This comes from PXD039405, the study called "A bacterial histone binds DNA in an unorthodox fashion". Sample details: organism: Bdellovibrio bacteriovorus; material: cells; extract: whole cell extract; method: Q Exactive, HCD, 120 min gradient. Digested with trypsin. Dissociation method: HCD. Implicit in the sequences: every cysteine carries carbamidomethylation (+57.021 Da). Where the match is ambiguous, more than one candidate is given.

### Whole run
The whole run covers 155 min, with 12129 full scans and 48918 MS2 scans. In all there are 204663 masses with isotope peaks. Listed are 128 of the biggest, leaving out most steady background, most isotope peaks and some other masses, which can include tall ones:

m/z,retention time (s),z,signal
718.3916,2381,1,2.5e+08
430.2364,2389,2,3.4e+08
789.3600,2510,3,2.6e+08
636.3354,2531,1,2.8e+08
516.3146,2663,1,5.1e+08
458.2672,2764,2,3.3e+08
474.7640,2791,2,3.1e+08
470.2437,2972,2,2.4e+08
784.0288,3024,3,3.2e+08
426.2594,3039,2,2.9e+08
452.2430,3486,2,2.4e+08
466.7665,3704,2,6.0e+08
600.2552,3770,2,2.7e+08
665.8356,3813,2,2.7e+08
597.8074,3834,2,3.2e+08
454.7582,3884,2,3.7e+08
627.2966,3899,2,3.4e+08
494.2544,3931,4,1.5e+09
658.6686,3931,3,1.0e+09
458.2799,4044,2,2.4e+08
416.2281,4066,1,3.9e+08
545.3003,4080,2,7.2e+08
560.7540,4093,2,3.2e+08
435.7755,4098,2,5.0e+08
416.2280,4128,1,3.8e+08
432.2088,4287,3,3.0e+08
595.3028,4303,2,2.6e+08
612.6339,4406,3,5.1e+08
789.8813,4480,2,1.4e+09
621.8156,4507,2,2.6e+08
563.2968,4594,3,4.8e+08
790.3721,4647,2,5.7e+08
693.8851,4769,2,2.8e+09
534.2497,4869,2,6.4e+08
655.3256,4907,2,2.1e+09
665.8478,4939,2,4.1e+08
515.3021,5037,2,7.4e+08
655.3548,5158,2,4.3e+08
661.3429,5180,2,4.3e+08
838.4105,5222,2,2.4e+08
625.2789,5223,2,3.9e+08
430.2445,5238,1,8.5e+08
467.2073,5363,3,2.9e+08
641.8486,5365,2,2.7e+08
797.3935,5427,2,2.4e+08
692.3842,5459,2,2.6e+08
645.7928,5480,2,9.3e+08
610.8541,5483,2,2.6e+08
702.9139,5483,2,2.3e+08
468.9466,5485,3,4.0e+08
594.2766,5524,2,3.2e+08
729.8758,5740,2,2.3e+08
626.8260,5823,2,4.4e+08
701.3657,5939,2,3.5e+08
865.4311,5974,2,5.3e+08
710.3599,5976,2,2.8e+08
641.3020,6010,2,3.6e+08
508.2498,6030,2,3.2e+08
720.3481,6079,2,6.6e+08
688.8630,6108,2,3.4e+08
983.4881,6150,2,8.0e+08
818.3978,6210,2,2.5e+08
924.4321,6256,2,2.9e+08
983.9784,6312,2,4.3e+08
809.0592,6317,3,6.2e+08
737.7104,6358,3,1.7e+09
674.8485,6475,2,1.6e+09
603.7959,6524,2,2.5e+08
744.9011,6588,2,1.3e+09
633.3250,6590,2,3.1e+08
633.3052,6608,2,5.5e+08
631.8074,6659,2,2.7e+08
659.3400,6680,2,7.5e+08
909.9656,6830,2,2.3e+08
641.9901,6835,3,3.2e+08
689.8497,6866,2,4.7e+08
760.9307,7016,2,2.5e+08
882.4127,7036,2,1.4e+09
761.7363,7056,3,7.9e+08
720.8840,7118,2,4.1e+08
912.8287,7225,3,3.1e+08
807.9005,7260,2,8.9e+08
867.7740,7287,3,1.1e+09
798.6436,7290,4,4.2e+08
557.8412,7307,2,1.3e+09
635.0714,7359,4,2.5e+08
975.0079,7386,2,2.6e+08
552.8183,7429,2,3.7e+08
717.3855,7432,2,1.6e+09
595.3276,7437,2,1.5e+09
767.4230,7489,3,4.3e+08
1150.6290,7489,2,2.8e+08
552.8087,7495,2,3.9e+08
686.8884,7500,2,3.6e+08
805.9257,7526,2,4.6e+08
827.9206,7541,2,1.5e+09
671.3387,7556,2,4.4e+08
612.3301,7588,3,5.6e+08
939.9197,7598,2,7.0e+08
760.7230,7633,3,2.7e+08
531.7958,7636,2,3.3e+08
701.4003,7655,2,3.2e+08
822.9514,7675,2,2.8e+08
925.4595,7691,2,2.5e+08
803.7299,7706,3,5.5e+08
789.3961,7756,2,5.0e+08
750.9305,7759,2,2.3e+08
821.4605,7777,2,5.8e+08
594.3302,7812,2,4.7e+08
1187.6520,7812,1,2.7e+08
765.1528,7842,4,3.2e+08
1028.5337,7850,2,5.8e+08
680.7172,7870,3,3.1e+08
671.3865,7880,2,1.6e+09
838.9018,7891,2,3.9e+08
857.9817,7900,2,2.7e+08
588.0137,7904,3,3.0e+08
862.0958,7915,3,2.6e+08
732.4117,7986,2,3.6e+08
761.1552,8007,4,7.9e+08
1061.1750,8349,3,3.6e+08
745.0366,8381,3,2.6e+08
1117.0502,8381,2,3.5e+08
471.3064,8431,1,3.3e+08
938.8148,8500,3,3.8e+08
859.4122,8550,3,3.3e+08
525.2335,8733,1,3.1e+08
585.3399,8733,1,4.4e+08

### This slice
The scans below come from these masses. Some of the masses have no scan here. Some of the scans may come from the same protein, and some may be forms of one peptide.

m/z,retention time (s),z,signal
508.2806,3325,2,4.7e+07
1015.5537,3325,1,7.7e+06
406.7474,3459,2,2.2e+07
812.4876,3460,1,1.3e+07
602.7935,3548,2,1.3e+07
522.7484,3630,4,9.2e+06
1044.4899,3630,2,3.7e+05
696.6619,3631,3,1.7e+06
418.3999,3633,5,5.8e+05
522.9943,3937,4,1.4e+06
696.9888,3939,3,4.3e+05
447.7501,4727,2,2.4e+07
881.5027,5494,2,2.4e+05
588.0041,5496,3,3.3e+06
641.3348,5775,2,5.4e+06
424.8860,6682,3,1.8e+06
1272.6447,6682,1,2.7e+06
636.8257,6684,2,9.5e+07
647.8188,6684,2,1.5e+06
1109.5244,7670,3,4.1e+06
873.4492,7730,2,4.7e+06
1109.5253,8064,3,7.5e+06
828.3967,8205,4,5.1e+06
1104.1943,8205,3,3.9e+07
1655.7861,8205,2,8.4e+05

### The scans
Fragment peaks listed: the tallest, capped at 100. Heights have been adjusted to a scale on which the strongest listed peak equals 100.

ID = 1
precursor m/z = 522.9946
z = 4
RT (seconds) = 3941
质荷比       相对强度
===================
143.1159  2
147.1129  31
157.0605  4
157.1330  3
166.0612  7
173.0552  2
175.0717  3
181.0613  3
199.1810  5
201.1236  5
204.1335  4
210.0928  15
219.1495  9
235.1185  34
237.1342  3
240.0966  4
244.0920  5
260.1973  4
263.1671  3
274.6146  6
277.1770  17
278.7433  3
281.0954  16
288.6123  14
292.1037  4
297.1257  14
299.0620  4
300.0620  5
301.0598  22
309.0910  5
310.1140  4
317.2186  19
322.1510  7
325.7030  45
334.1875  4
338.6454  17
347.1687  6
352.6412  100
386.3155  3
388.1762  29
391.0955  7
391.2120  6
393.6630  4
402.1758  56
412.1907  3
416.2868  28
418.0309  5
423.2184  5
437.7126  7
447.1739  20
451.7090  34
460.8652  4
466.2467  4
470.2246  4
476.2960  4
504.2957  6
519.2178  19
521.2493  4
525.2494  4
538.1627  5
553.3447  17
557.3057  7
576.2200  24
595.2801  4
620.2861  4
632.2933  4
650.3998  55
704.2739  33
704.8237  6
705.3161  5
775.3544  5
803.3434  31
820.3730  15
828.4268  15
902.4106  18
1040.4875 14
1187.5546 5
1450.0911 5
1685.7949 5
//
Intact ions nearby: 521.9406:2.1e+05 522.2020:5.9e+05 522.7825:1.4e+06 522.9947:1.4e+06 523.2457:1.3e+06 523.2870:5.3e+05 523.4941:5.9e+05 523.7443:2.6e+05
Best candidate: HGDHEQVVFCN(+0.98)DPHVGLK (fairly high, 95%)
Explained peaks: 147.1129 y(1), 173.0552 internal GD, 235.1185 internal PH, 237.1342 internal HV, 260.1973 y(2), 277.1770 y(5)^2+, 288.6123 b(5)^2+, 292.1037 b(3)-H2O, 310.1140 b(3), 317.2186 y(3), 325.7030 y(6)^2+, 334.1875 internal PHV, 352.6412 b(6)^2+, 391.2120 internal PHVG, 393.6630 b(7)-NH3^2+, 402.1758 b(7)^2+, 416.2868 y(4), 447.1739 b(4), 451.7090 b(8)^2+, 504.2957 internal PHVGL, 525.2494 b(9)^2+, 538.1627 internal FCN(+0.98)D, 553.3447 y(5), 576.2200 b(5), 632.2933 y(16)^3+, 650.3998 y(6), 704.2739 b(6), 803.3434 b(7), 902.4106 b(8), 1040.4875 y(9), 1187.5546 y(10)

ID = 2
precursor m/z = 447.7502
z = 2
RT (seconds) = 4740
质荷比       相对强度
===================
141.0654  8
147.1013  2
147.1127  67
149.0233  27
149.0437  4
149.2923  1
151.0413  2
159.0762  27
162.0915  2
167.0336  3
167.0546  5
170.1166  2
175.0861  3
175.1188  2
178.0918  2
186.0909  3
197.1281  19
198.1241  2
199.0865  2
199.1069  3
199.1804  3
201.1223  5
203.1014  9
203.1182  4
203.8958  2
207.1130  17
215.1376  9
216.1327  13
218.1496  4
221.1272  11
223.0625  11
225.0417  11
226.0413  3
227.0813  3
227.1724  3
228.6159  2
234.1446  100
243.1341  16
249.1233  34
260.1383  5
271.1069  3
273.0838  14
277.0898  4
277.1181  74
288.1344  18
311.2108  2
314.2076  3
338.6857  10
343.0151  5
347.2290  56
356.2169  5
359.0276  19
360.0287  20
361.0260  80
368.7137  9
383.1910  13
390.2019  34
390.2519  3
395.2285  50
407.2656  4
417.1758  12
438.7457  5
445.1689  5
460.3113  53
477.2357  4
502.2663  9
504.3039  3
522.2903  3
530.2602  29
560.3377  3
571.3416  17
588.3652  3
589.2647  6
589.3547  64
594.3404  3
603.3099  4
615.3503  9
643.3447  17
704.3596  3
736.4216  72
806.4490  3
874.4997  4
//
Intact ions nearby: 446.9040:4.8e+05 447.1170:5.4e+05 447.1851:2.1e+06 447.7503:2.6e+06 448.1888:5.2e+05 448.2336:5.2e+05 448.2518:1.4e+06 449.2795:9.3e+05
Best candidate: GTFEIISK (medium, 70%); alternatively GTFELISK (very low, 25%)
Leucine and isoleucine cannot be told apart here.
Explained peaks for the leading candidate: 141.0654 b(2)-H2O, 147.1127 y(1), 159.0762 b(2), 201.1223 internal IS, 215.1376 internal EI-CO, 216.1327 y(2)-H2O, 221.1272 internal TF-CO, 234.1446 y(2), 243.1341 internal EI, 249.1233 internal TF, 277.1181 internal FE, 288.1344 b(3)-H2O, 314.2076 internal IIS, 347.2290 y(3), 356.2169 internal EII, 368.7137 y(6)^2+, 390.2019 internal FEI, 417.1758 b(4)-H2O, 438.7457 precursor-H2O^2+, 460.3113 y(4), 530.2602 b(5)-H2O, 571.3416 y(5)-H2O, 589.3547 y(5), 643.3447 b(6)-H2O, 736.4216 y(6)

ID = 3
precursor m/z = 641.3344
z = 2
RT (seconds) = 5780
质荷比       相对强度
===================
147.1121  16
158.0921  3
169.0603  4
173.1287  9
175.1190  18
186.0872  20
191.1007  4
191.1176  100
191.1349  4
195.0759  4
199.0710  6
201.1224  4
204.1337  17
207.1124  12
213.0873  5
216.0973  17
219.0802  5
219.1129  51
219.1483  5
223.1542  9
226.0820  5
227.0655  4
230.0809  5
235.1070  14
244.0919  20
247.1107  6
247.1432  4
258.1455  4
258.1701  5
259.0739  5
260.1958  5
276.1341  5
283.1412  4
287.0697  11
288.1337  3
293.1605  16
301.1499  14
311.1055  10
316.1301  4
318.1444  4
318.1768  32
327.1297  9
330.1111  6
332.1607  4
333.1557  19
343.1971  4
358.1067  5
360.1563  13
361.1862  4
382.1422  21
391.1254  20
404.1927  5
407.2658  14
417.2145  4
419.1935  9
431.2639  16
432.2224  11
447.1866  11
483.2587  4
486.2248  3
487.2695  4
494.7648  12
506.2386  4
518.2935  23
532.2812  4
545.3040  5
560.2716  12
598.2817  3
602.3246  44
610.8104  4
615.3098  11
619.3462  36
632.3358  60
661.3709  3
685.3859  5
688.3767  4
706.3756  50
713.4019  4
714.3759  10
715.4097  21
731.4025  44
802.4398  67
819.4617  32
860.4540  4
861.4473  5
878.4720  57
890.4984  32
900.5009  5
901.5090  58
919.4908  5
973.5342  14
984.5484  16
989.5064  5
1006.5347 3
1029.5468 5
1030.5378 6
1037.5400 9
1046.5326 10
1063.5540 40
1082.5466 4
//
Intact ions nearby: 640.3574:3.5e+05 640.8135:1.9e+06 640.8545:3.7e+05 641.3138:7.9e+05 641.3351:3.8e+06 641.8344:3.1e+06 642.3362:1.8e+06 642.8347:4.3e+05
Best candidate: AFGQFVNSLNGK (high, 99%)
Explained peaks: 147.1121 y(1), 191.1176 a(2), 204.1337 y(2), 219.1129 b(2), 276.1341 b(3), 301.1499 y(3)-NH3, 318.1768 y(3), 333.1557 internal FGQ, 361.1862 internal FVN, 404.1927 b(4), 431.2639 y(4), 432.2224 internal GQFV, 494.7648 y(9)-H2O^2+, 518.2935 y(5), 532.2812 y(10)^2+, 615.3098 y(6)-NH3, 632.3358 y(6), 714.3759 y(7)-NH3, 731.4025 y(7), 860.4540 y(8)-H2O, 861.4473 y(8)-NH3, 878.4720 y(8), 989.5064 y(9)-NH3, 1006.5347 y(9), 1046.5326 y(10)-NH3, 1063.5540 y(10)
Apparently also in the isolation window: NEM(+15.99)ALSPDFIK [z=2] - 244.0919 b(2), 260.1958 y(2), 391.1254 b(3), 407.2658 y(3), 619.3462 y(5), 706.3756 y(6), 819.4617 y(7), 890.4984 y(8), 1037.5400 y(9)

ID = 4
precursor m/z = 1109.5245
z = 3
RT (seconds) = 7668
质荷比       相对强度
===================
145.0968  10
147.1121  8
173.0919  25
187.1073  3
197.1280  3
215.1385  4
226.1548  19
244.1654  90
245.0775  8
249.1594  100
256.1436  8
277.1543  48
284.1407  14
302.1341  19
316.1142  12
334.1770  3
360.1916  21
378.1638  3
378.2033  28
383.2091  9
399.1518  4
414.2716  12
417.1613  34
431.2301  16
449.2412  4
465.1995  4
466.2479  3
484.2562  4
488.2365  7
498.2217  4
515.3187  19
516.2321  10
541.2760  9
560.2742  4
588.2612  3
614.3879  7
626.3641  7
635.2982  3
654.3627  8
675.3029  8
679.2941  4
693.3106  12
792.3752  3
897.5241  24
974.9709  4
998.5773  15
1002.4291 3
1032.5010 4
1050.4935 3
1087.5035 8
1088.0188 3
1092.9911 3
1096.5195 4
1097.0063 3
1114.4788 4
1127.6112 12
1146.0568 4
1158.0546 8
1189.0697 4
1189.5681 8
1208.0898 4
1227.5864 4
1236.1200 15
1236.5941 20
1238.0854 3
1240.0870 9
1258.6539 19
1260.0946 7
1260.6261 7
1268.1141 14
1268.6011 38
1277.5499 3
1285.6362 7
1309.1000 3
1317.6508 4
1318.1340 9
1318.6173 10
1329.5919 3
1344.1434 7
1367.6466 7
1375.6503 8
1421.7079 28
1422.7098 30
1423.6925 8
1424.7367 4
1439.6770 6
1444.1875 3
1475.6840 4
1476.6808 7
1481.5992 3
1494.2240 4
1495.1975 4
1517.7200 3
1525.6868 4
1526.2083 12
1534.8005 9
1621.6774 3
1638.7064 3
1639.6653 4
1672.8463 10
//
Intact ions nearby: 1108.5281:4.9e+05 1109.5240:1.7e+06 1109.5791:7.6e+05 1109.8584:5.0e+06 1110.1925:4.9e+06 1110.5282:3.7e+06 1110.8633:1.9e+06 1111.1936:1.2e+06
Best candidate: YITAEDVGTSVQDM(+15.99)EHIYMETPWVTGIPK (high, 99%)
Explained peaks: 145.0968 internal TA-CO, 147.1121 y(1), 173.0919 internal TA, 187.1073 internal SV, 197.1280 internal IT-H2O, 215.1385 internal IT, 226.1548 y(2)-H2O, 244.1654 y(2), 245.0775 internal ED, 249.1594 a(2), 256.1436 internal PW-CO, 277.1543 b(2), 284.1407 internal PW, 302.1341 internal TAE, 316.1142 internal AED, 360.1916 b(3)-H2O, 378.2033 b(3), 383.2091 internal PWV, 414.2716 y(4), 417.1613 internal TAED, 431.2301 b(4)-H2O, 449.2412 b(4), 484.2562 internal TPWV, 515.3187 y(5), 541.2760 internal PWVTG, 560.2742 b(5)-H2O, 614.3879 y(6), 654.3627 internal PWVTGI, 675.3029 b(6)-H2O, 693.3106 b(6), 792.3752 b(7), 897.5241 y(8), 998.5773 y(9), 1087.5035 y(18)-NH3^2+, 1127.6112 y(10), 1189.0697 y(20)^2+, 1189.5681 y(20)^2+ isotope, 1258.6539 y(11), 1268.1141 y(22)^2+, 1285.6362 y(23)-CH4SO^2+, 1309.1000 y(23)-NH3^2+, 1317.6508 y(23)^2+, 1421.7079 y(12), 1422.7098 y(12) isotope, 1439.6770 y(25)^2+, 1476.6808 b(26)-H2O^2+, 1525.6868 y(27)^2+, 1534.8005 y(13), 1638.7064 b(15)-NH3

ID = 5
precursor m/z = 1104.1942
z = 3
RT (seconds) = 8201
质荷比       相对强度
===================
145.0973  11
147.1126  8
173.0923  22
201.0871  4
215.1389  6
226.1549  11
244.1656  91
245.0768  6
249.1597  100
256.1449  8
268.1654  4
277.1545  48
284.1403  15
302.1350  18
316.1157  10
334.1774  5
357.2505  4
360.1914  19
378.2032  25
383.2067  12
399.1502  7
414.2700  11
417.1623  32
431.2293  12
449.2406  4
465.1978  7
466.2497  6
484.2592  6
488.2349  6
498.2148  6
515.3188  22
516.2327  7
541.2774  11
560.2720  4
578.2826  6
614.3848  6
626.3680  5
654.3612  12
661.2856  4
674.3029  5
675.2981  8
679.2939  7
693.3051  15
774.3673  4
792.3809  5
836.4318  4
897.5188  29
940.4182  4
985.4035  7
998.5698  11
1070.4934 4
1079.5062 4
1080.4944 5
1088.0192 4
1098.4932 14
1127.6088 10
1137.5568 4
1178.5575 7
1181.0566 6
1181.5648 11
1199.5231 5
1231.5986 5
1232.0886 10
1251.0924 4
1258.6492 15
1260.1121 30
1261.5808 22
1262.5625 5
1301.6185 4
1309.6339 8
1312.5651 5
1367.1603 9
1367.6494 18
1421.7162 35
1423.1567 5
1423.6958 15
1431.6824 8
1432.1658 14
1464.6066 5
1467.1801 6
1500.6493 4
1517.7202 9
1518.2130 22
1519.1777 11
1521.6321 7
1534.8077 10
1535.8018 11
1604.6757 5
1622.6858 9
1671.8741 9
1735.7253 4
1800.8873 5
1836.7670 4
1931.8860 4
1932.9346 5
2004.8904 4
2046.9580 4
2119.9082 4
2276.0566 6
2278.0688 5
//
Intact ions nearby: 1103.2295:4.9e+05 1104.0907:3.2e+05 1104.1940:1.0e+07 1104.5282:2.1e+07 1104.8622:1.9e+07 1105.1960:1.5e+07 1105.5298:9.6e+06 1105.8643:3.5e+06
Relative to scan 4, the neutral mass is about 15.99 Da lighter. Recurring here: scan 4's y(5), y(6), y(8), y(9), y(10), y(11), y(12) and y(13). Moved by the same mass, divided by the ion's charge: that scan's y(20)^2+ to 1181.0566, y(22)^2+ to 1260.1121, y(23)^2+ to 1309.6339, y(25)^2+ to 1431.6824, y(27)^2+ to 1517.7202.
Best candidate: YITAEDVGTSVQDMEHIYMETPWVTGIPK (high, 99%)
Explained peaks: 145.0973 internal TA-CO, 147.1126 y(1), 173.0923 internal TA, 201.0871 internal AE, 215.1389 internal IT, 226.1549 y(2)-H2O, 244.1656 y(2), 245.0768 internal ED, 249.1597 a(2), 256.1449 internal PW-CO, 268.1654 internal GIP, 277.1545 b(2), 284.1403 internal PW, 302.1350 internal TAE, 316.1157 internal AED, 357.2505 y(3), 360.1914 b(3)-H2O, 378.2032 b(3), 383.2067 internal PWV, 414.2700 y(4), 417.1623 internal TAED, 431.2293 b(4)-H2O, 449.2406 b(4), 484.2592 internal TPWV, 515.3188 y(5), 541.2774 internal PWVTG, 560.2720 b(5)-H2O, 578.2826 b(5), 614.3848 y(6), 654.3612 internal PWVTGI, 675.2981 b(6)-H2O, 693.3051 b(6), 774.3673 b(7)-H2O, 792.3809 b(7), 836.4318 y(14)^2+, 897.5188 y(8), 998.5698 y(9), 1079.5062 y(18)-NH3^2+, 1088.0192 y(18)^2+, 1127.6088 y(10), 1137.5568 y(19)^2+, 1181.0566 y(20)^2+, 1181.5648 y(20)^2+ isotope, 1231.5986 y(21)^2+, 1251.0924 y(22)-H2O^2+, 1258.6492 y(11), 1260.1121 y(22)^2+, 1309.6339 y(23)^2+, 1367.1603 y(24)^2+, 1421.7162 y(12), 1423.1567 y(25)-NH3^2+, 1431.6824 y(25)^2+, 1467.1801 y(26)^2+, 1517.7202 y(27)^2+, 1518.2130 y(27)^2+ isotope, 1534.8077 y(13), 1535.8018 y(13) isotope, 1622.6858 b(15)-NH3, 1671.8741 y(14), 1800.8873 y(15), 2046.9580 y(17)

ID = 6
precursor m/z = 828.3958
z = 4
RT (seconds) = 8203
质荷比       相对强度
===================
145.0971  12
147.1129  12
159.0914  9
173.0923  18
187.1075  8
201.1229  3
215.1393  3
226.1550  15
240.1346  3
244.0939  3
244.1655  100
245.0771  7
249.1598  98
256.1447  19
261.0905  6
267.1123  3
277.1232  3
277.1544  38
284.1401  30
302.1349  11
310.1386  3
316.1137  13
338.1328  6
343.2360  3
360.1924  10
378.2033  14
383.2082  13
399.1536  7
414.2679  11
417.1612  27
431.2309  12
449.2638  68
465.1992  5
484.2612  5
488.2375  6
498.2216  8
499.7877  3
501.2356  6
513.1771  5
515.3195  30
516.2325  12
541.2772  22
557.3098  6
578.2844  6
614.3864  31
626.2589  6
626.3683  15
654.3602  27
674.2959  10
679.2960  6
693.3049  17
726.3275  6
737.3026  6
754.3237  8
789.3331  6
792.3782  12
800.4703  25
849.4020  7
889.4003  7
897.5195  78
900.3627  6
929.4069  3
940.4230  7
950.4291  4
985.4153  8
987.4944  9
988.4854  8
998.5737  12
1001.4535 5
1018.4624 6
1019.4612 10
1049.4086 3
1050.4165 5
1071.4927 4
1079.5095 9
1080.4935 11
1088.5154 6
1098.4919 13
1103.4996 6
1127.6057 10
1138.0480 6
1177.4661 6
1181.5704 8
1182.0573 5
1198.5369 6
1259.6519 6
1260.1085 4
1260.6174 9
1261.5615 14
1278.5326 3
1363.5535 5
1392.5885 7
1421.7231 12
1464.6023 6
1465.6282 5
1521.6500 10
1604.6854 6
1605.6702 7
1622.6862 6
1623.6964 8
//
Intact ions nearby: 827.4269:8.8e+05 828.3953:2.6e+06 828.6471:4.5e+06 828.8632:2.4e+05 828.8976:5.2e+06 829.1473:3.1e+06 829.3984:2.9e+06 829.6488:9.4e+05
Same neutral mass as scan 5, in a different charge state and at about the same time. Recurring here: scan 5's y(4), y(5), y(6), y(8), y(9), y(10), y(12) and y(22)^2+.
Best candidate: YITAEDVGTSVQDMEHIYMETPWVTGIPK (high, 99%)
Explained peaks: 145.0971 internal TA-CO, 147.1129 y(1), 159.0914 immonium W, 173.0923 internal TA, 187.1075 internal SV, 201.1229 internal VT, 215.1393 internal IT, 226.1550 y(2)-H2O, 244.0939 internal QD, 244.1655 y(2), 245.0771 internal ED, 249.1598 a(2), 256.1447 internal PW-CO, 261.0905 internal ME, 277.1544 b(2), 284.1401 internal PW, 302.1349 internal TAE, 316.1137 internal AED, 360.1924 b(3)-H2O, 378.2033 b(3), 383.2082 internal PWV, 414.2679 y(4), 417.1612 internal TAED, 431.2309 b(4)-H2O, 449.2638 y(8)^2+, 499.7877 y(9)^2+, 513.1771 internal DMEH, 515.3195 y(5), 541.2772 internal PWVTG, 578.2844 b(5), 614.3864 y(6), 654.3602 internal PWVTGI, 693.3049 b(6), 792.3782 b(7), 800.4703 y(7), 849.4020 b(8), 897.5195 y(8), 998.5737 y(9), 1018.4624 b(18)-NH3^2+, 1019.4612 b(10)-H2O, 1079.5095 y(18)-NH3^2+, 1127.6057 y(10), 1198.5369 b(21)-H2O^2+, 1260.1085 y(22)^2+, 1260.6174 y(22)^2+ isotope, 1421.7231 y(12), 1622.6862 b(15)-NH3, 1623.6964 b(15)-NH3 isotope

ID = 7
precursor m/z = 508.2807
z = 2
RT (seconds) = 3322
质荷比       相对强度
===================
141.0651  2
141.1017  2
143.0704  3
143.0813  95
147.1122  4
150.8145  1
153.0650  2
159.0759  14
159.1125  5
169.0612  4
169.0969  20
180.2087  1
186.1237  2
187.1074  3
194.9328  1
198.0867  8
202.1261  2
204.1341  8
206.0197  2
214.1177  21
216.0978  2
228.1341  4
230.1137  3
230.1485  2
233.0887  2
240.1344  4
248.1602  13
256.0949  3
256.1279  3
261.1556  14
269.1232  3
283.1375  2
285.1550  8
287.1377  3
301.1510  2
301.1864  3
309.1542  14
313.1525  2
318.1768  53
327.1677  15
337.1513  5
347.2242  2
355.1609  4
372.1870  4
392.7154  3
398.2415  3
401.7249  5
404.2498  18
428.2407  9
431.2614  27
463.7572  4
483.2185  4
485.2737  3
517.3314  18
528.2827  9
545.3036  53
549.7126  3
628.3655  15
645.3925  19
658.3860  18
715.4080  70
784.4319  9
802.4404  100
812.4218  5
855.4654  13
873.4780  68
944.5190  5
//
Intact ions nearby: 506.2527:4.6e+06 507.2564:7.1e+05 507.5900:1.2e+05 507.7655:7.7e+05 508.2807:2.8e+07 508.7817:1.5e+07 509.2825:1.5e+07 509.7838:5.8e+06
Best candidate: AAASGLNLGGGK (high, 99%)
Explained peaks: 141.0651 internal AS-H2O, 143.0813 b(2), 147.1122 y(1), 159.0759 internal AS, 186.1237 a(3), 187.1074 y(2)-NH3, 198.0867 internal ASG-H2O, 204.1341 y(2), 214.1177 b(3), 216.0978 internal ASG, 228.1341 internal LN, 230.1137 internal AAS, 261.1556 y(3), 283.1375 b(4)-H2O, 285.1550 internal GLN, 301.1510 b(4), 318.1768 y(4), 372.1870 internal SGLN, 392.7154 y(9)-H2O^2+, 398.2415 internal GLNL, 401.7249 y(9)^2+, 428.2407 y(10)-H2O^2+, 431.2614 y(5), 463.7572 y(11)-H2O^2+, 528.2827 y(6)-NH3, 545.3036 y(6), 658.3860 y(7), 715.4080 y(8), 784.4319 y(9)-H2O, 802.4404 y(9), 812.4218 b(10), 855.4654 y(10)-H2O, 873.4780 y(10), 944.5190 y(11)

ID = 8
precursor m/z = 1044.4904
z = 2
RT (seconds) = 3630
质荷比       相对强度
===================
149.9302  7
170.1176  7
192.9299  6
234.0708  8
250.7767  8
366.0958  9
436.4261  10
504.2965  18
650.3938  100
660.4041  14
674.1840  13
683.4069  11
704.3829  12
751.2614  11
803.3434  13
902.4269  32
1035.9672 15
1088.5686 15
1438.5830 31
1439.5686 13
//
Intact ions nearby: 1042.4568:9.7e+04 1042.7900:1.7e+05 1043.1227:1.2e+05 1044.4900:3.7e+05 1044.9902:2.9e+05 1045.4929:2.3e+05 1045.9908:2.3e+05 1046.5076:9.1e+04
Against scan 1, the neutral mass is about 0.98 Da lighter. Recurring here: that scan's b(7), b(8) and y(6).
Best candidate: HGDHEQVVFCNDPHVGLK (low, 60%)
Explained peaks: 504.2965 internal PHVGL, 650.3938 y(6), 803.3434 b(7), 902.4269 b(8), 1035.9672 precursor-NH3^2+, 1438.5830 b(12)

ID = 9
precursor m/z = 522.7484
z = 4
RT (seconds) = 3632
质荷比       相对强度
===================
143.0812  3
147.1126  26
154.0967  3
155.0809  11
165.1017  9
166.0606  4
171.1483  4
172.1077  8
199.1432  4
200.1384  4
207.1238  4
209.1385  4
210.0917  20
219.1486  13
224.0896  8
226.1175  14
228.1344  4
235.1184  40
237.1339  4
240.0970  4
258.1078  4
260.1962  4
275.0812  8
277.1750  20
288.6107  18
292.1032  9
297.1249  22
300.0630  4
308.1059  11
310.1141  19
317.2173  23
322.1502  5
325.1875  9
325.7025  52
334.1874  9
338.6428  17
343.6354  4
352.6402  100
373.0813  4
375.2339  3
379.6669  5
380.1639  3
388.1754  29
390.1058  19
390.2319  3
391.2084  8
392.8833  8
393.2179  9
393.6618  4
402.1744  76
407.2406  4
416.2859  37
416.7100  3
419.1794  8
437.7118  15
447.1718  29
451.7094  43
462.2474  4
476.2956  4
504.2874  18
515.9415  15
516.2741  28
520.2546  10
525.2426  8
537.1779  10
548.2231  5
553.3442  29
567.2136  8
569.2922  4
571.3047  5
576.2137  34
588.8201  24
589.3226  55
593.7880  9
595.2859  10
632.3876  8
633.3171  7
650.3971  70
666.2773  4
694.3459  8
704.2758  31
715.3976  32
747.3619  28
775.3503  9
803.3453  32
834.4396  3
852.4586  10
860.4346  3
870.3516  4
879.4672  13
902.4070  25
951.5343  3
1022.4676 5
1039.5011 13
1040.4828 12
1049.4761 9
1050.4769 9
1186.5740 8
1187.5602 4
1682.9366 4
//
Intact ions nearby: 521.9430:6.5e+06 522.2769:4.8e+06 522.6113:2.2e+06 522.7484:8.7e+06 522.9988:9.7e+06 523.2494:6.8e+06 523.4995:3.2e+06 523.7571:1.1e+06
Relative to scan 1, this peptide measures about 0.98 Da lighter. Shared peaks include scan 1's y(1), y(2), y(3), y(4), y(5), y(5)^2+, y(6) and y(6)^2+. Moved by the same mass: scan 1's y(9) to 1039.5011, y(10) to 1186.5740.
Best candidate: HGDHEQVVFCNDPHVGLK (high, 99%)
Explained peaks: 147.1126 y(1), 171.1483 internal VV-CO, 199.1432 internal VV, 200.1384 internal QV-CO, 207.1238 internal PH-CO, 209.1385 internal HV-CO, 224.0896 b(4)^2+, 228.1344 internal QV, 235.1184 internal PH, 237.1339 internal HV, 240.0970 internal EQ-H2O, 258.1078 internal EQ, 260.1962 y(2), 275.0812 internal CN, 277.1750 y(5)^2+, 288.6107 b(5)^2+, 292.1032 b(3)-H2O, 308.1059 internal FC, 310.1141 b(3), 317.2173 y(3), 325.7025 y(6)^2+, 334.1874 internal PHV, 343.6354 b(6)-H2O^2+, 352.6402 b(6)^2+, 390.1058 internal CND, 391.2084 internal PHVG, 393.6618 b(7)-NH3^2+, 402.1744 b(7)^2+, 407.2406 internal HVGL, 416.2859 y(4), 419.1794 a(4), 447.1718 b(4), 451.7094 b(8)^2+, 520.2546 y(9)^2+, 525.2426 b(9)^2+, 537.1779 internal FCND, 548.2231 a(5), 553.3442 y(5), 576.2137 b(5), 593.7880 y(10)^2+, 650.3971 y(6), 704.2758 b(6), 775.3503 a(7), 803.3453 b(7), 879.4672 y(8), 902.4070 b(8), 1022.4676 y(9)-NH3, 1039.5011 y(9), 1049.4761 b(9), 1050.4769 b(9) isotope, 1186.5740 y(10)

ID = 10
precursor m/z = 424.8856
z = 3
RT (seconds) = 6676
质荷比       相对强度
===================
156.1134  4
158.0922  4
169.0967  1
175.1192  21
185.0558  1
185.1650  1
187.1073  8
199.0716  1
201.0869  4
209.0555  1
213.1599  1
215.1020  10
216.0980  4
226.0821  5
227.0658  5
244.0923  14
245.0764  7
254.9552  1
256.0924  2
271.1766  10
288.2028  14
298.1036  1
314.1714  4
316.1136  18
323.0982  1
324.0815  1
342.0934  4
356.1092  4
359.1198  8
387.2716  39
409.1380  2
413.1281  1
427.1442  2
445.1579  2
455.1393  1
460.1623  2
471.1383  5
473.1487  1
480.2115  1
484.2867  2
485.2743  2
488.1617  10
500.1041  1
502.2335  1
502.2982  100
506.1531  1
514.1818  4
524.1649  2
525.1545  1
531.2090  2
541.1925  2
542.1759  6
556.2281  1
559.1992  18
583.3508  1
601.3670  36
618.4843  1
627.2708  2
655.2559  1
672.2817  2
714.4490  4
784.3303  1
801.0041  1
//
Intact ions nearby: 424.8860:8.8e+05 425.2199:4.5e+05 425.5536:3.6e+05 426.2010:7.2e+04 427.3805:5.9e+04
Best candidate: NEDEALVDVLR (high, 99%)
Explained peaks: 158.0922 y(1)-NH3, 175.1192 y(1), 185.1650 internal LV-CO, 187.1073 internal VD-CO, 201.0869 internal EA, 213.1599 internal LV, 215.1020 internal VD, 216.0980 a(2), 226.0821 b(2)-H2O, 227.0658 b(2)-NH3, 244.0923 b(2), 245.0764 internal ED, 271.1766 y(2)-NH3, 288.2028 y(2), 298.1036 internal DEA-H2O, 314.1714 internal EAL, 316.1136 internal DEA, 342.0934 b(3)-NH3, 359.1198 b(3), 387.2716 y(3), 445.1579 internal EDEA, 471.1383 b(4)-NH3, 484.2867 y(4)-H2O, 485.2743 y(4)-NH3, 488.1617 b(4), 502.2982 y(4), 541.1925 b(5)-H2O, 542.1759 b(5)-NH3, 559.1992 b(5), 583.3508 y(5)-H2O, 601.3670 y(5), 655.2559 b(6)-NH3, 672.2817 b(6), 714.4490 y(6)

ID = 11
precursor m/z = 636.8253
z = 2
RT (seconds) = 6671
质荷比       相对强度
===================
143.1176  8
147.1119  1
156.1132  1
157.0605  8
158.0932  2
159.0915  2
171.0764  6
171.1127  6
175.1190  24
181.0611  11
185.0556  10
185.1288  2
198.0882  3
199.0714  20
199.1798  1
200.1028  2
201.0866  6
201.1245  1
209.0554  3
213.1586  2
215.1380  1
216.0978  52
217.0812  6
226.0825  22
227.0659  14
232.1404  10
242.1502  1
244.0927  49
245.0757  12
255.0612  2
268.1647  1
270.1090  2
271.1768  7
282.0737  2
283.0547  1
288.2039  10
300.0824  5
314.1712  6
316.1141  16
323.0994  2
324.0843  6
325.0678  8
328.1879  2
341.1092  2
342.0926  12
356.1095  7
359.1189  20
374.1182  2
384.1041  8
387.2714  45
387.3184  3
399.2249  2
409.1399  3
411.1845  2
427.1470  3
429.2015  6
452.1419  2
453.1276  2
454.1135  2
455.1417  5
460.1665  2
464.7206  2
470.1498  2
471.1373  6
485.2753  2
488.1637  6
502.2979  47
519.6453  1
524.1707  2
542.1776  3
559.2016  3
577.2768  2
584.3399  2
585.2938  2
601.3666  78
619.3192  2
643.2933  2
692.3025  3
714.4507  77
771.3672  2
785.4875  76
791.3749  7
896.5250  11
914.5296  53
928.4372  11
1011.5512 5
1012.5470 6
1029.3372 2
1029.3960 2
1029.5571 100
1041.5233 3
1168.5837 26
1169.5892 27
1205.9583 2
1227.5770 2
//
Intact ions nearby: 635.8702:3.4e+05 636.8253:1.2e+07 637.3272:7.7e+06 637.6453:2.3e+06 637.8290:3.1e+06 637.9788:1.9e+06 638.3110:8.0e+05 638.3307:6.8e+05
Same neutral mass as scan 10, at another charge and at about the same time. Shared peaks include scan 10's b(4), b(5), y(1), y(2), y(3), y(4), y(5) and y(6).
Best candidate: NEDEALVDVLR (high, 99%)
Explained peaks: 158.0932 y(1)-NH3, 175.1190 y(1), 185.1288 internal AL, 201.0866 internal EA, 213.1586 internal LV, 216.0978 a(2), 217.0812 internal ED-CO, 226.0825 b(2)-H2O, 227.0659 b(2)-NH3, 244.0927 b(2), 245.0757 internal ED, 271.1768 y(2)-NH3, 288.2039 y(2), 314.1712 internal EAL, 316.1141 internal DEA, 328.1879 internal LVD, 341.1092 b(3)-H2O, 342.0926 b(3)-NH3, 356.1095 internal EDE-H2O, 359.1189 b(3), 374.1182 internal EDE, 387.2714 y(3), 399.2249 internal ALVD, 460.1665 a(4), 470.1498 b(4)-H2O, 471.1373 b(4)-NH3, 485.2753 y(4)-NH3, 488.1637 b(4), 502.2979 y(4), 542.1776 b(5)-NH3, 559.2016 b(5), 584.3399 y(5)-NH3, 601.3666 y(5), 714.4507 y(6), 785.4875 y(7), 896.5250 y(8)-H2O, 914.5296 y(8), 1011.5512 y(9)-H2O, 1012.5470 y(9)-H2O isotope, 1029.5571 y(9)

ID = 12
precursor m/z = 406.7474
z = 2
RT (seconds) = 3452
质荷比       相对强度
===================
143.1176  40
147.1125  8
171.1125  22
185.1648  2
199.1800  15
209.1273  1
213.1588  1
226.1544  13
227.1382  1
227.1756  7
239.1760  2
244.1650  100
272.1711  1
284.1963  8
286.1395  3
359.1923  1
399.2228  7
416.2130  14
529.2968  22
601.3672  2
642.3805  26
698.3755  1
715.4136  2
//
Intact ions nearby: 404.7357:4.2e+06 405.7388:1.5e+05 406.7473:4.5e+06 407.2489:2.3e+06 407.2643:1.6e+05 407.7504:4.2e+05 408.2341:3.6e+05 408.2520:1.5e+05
Best candidate: AVIIGDPK (high, 99%)
Explained peaks: 143.1176 a(2), 147.1125 y(1), 171.1125 b(2), 185.1648 internal VI-CO, 199.1800 internal II-CO, 213.1588 internal VI, 226.1544 y(2)-H2O, 227.1382 y(2)-NH3, 227.1756 internal II, 244.1650 y(2), 284.1963 b(3), 286.1395 internal IGD, 359.1923 y(3), 399.2228 internal IIGD, 416.2130 y(4), 529.2968 y(5), 642.3805 y(6)

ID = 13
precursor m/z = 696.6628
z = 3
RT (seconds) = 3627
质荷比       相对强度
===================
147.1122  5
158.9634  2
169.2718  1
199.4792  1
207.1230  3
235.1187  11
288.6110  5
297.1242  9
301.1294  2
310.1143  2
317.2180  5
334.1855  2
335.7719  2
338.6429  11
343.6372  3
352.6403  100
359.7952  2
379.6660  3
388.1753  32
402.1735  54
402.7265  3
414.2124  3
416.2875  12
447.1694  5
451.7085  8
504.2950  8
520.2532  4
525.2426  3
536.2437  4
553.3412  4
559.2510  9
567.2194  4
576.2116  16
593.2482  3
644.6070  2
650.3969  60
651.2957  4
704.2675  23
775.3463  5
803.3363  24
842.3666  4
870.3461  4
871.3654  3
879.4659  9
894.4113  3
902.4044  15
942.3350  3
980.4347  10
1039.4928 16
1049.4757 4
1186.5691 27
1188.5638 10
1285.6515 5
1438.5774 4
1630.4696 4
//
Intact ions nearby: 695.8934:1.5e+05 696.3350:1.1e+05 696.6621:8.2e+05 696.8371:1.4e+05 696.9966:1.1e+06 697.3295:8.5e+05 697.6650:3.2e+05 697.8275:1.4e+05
Same neutral mass as scan 9, in a different charge state and at about the same time. Recurring here: scan 9's y(3), y(4), y(5), y(6), y(8), y(9), y(9)^2+ and y(10).
Best candidate: HGDHEQVVFCNDPHVGLK (high, 99%)
Explained peaks: 147.1122 y(1), 207.1230 internal PH-CO, 235.1187 internal PH, 288.6110 b(5)^2+, 310.1143 b(3), 317.2180 y(3), 334.1855 internal PHV, 343.6372 b(6)-H2O^2+, 352.6403 b(6)^2+, 402.1735 b(7)^2+, 416.2875 y(4), 447.1694 b(4), 451.7085 b(8)^2+, 504.2950 internal PHVGL, 520.2532 y(9)^2+, 525.2426 b(9)^2+, 553.3412 y(5), 576.2116 b(5), 650.3969 y(6), 704.2675 b(6), 775.3463 a(7), 803.3363 b(7), 879.4659 y(8), 902.4044 b(8), 1039.4928 y(9), 1049.4757 b(9), 1186.5691 y(10), 1438.5774 b(12)

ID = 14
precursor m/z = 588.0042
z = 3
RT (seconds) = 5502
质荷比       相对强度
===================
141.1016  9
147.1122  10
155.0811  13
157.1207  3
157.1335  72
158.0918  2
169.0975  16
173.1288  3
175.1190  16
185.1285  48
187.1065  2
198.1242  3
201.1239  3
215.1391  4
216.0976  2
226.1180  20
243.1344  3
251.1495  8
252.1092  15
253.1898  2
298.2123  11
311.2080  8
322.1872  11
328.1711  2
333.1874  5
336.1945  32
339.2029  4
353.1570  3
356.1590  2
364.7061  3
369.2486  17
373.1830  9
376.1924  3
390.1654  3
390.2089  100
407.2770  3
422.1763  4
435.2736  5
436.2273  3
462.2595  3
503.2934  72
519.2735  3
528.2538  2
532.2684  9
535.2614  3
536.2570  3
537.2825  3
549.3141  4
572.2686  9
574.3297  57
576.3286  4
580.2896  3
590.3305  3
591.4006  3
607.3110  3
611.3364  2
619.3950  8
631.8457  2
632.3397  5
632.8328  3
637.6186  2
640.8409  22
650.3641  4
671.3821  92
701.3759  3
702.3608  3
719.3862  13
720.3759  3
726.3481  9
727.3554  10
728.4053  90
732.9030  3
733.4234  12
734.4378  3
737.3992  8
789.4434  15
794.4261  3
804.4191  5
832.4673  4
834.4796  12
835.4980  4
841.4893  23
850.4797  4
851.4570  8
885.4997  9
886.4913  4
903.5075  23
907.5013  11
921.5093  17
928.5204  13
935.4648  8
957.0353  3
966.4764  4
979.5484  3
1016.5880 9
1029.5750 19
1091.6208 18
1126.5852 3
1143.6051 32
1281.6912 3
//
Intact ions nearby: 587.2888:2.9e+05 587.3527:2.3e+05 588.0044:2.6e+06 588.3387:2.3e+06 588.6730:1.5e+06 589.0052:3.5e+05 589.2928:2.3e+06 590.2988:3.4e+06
Best candidate: AIIAIHNTSLGPALGGTR (high, 99%)
Explained peaks: 141.1016 internal PA-CO, 155.0811 internal GP, 157.1335 a(2), 158.0918 y(1)-NH3, 169.0975 internal PA, 173.1288 internal SL-CO, 175.1190 y(1), 185.1285 b(2), 201.1239 internal SL, 216.0976 internal NT, 226.1180 internal GPA, 251.1495 internal IH, 252.1092 internal HN, 298.2123 b(3), 322.1872 internal AIH, 333.1874 y(3), 336.1945 y(7)^2+, 339.2029 internal LGPA, 353.1570 internal HNT, 364.7061 y(8)^2+, 369.2486 b(4), 373.1830 y(4)-NH3, 390.2089 y(4), 435.2736 internal IAIH, 436.2273 internal AIHN, 503.2934 y(5), 574.3297 y(6), 591.4006 a(6), 619.3950 b(6), 640.8409 y(13)^2+, 671.3821 y(7), 728.4053 y(8), 732.9030 y(15)^2+, 789.4434 y(16)^2+, 834.4796 b(8), 841.4893 y(9), 903.5075 b(9)-H2O, 921.5093 b(9), 928.5204 y(10), 1016.5880 b(10)-H2O, 1029.5750 y(11), 1091.6208 b(11), 1126.5852 y(12)-NH3, 1143.6051 y(12)

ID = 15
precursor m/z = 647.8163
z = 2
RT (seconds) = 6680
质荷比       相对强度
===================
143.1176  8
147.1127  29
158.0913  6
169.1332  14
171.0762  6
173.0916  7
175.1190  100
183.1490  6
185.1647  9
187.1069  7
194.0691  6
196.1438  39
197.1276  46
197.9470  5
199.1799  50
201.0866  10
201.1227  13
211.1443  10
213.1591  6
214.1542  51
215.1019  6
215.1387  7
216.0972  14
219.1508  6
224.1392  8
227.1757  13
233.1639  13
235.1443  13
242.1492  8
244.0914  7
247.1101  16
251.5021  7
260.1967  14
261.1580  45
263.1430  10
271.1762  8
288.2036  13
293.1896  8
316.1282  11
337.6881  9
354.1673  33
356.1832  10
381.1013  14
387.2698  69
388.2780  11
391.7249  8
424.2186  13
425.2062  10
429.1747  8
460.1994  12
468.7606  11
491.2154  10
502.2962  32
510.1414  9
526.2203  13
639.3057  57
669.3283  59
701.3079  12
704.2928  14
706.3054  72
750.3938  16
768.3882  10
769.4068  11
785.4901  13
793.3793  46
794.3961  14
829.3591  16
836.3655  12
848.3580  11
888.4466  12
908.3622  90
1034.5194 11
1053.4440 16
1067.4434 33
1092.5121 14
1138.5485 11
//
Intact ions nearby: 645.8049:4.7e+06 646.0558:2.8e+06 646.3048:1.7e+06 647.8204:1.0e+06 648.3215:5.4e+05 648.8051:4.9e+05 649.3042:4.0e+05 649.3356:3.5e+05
Against scan 11, this peptide measures about 21.98 Da heavier. The peaks in common include scan 11's b(2), y(1), y(2), y(3), y(4) and y(7). Moved by the same mass: that scan's b(3) to 381.1013, b(4) to 510.1414.
Best candidate: NEDEALVDVLR and a sodium ion in place of a proton (+21.982 Da), position not fixed by the fragments (fairly high, 90%)
Explained peaks: 158.0913 y(1)-NH3, 175.1190 y(1), 216.0972 a(2), 244.0914 b(2), 271.1762 y(2)-NH3, 288.2036 y(2), 381.1013 b(3), 387.2698 y(3), 502.2962 y(4), 510.1414 b(4), 639.3057 precursor-NH3^2+, 785.4901 y(7), 908.3622 b(8), 1034.5194 y(9)-NH3

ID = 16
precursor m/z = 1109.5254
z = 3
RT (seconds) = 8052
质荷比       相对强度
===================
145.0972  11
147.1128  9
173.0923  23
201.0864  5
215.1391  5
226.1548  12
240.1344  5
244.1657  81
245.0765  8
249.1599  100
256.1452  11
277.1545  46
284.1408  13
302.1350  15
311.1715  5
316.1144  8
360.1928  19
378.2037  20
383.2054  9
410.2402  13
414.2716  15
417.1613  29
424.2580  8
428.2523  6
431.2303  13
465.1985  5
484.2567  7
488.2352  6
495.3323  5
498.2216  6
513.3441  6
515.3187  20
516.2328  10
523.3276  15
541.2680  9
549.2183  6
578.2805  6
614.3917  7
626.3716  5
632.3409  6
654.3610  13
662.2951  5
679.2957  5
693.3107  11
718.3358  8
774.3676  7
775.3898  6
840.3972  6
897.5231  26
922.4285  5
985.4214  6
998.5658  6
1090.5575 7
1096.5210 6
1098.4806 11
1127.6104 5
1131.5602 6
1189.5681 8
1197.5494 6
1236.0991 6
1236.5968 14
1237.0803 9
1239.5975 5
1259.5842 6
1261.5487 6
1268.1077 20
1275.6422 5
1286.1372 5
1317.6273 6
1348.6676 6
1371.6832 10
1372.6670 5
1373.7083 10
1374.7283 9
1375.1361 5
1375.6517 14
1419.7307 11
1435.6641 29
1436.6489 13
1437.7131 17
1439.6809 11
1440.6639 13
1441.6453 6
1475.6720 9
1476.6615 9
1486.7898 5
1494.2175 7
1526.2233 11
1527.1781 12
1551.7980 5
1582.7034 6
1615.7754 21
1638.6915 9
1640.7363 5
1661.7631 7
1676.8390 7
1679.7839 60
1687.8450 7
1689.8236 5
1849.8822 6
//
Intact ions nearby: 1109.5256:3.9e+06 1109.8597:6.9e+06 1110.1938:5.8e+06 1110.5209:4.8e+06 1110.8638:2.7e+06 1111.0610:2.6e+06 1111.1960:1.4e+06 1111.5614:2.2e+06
The same precursor as scan 4, but 6 min later. A modification may sit on another residue here, which would move the fragments between the two sites. Shared peaks include that scan's y(5), y(6), y(8), y(9), y(10), y(22)^2+, y(23)^2+ and y(25)^2+.
Best candidate: YITAEDVGTSVQDMEHIYM(+15.99)ETPWVTGIPK (high, 99%)
Explained peaks: 145.0972 internal TA-CO, 147.1128 y(1), 173.0923 internal TA, 201.0864 internal AE, 215.1391 internal IT, 226.1548 y(2)-H2O, 244.1657 y(2), 245.0765 internal ED, 249.1599 a(2), 256.1452 internal PW-CO, 277.1545 b(2), 284.1408 internal PW, 302.1350 internal TAE, 316.1144 internal AED, 360.1928 b(3)-H2O, 378.2037 b(3), 383.2054 internal PWV, 414.2716 y(4), 417.1613 internal TAED, 431.2303 b(4)-H2O, 484.2567 internal TPWV, 515.3187 y(5), 578.2805 b(5), 614.3917 y(6), 654.3610 internal PWVTGI, 693.3107 b(6), 774.3676 b(7)-H2O, 897.5231 y(8), 998.5658 y(9), 1127.6104 y(10), 1236.0991 y(22)-CH4SO^2+, 1236.5968 y(22)-CH4SO^2+ isotope, 1239.5975 y(21)^2+, 1259.5842 y(22)-NH3^2+, 1268.1077 y(22)^2+, 1317.6273 y(23)^2+, 1373.7083 y(12)-CH4SO, 1375.1361 y(24)^2+, 1437.7131 y(12), 1439.6809 y(25)^2+, 1476.6615 b(26)-H2O^2+, 1486.7898 y(13)-CH4SO, 1687.8450 y(14)

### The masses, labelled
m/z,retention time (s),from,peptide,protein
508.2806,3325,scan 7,AAASGLNLGGGK,Leucine dehydrogenase (Q6MLI1)
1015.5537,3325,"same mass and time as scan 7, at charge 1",AAASGLNLGGGK,Leucine dehydrogenase (Q6MLI1)
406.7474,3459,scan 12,AVIIGDPK,Leucine dehydrogenase (Q6MLI1)
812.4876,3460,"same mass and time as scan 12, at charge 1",AVIIGDPK,Leucine dehydrogenase (Q6MLI1)
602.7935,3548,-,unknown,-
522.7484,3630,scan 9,HGDHEQVVFCNDPHVGLK,Leucine dehydrogenase (Q6MLI1)
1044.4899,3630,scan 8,HGDHEQVVFCNDPHVGLK (uncertain),"Leucine dehydrogenase (Q6MLI1), if the peptide is right"
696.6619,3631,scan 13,HGDHEQVVFCNDPHVGLK,Leucine dehydrogenase (Q6MLI1)
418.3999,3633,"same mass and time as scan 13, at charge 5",HGDHEQVVFCNDPHVGLK,Leucine dehydrogenase (Q6MLI1)
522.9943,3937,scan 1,HGDHEQVVFCN(+0.98)DPHVGLK,Leucine dehydrogenase (Q6MLI1)
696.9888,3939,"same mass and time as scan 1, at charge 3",HGDHEQVVFCN(+0.98)DPHVGLK,Leucine dehydrogenase (Q6MLI1)
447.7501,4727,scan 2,GTFEIISK (I or L uncertain),Leucine dehydrogenase (Q6MLI1)
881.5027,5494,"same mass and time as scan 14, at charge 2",AIIAIHNTSLGPALGGTR,Leucine dehydrogenase (Q6MLI1)
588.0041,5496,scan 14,AIIAIHNTSLGPALGGTR,Leucine dehydrogenase (Q6MLI1)
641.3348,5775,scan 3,AFGQFVNSLNGK,Leucine dehydrogenase (Q6MLI1)
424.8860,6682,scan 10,NEDEALVDVLR,Leucine dehydrogenase (Q6MLI1)
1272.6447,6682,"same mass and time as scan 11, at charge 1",NEDEALVDVLR,Leucine dehydrogenase (Q6MLI1)
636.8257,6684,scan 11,NEDEALVDVLR,Leucine dehydrogenase (Q6MLI1)
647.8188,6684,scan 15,"NEDEALVDVLR, carrying a sodium ion in place of a proton (+21.982 Da) at an undetermined site",Leucine dehydrogenase (Q6MLI1)
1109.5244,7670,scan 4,YITAEDVGTSVQDM(+15.99)EHIYMETPWVTGIPK,Leucine dehydrogenase (Q6MLI1)
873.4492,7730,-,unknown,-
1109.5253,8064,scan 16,YITAEDVGTSVQDMEHIYM(+15.99)ETPWVTGIPK,Leucine dehydrogenase (Q6MLI1)
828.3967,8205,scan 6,YITAEDVGTSVQDMEHIYMETPWVTGIPK,Leucine dehydrogenase (Q6MLI1)
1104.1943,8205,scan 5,YITAEDVGTSVQDMEHIYMETPWVTGIPK,Leucine dehydrogenase (Q6MLI1)
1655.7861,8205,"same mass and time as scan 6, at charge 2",YITAEDVGTSVQDMEHIYMETPWVTGIPK,Leucine dehydrogenase (Q6MLI1)

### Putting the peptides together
- Scans 1, 2, 3, 4, 5, 6, 7, 9, 10, 11, 12, 13, 14, 15 and 16: 8 peptides of Leucine dehydrogenase (Bd2028, Q6MLI1). These scans cover residues 7-50, 56-66, 75-94 and 104-144 of its 376 residues. Scan 8 may belong here too.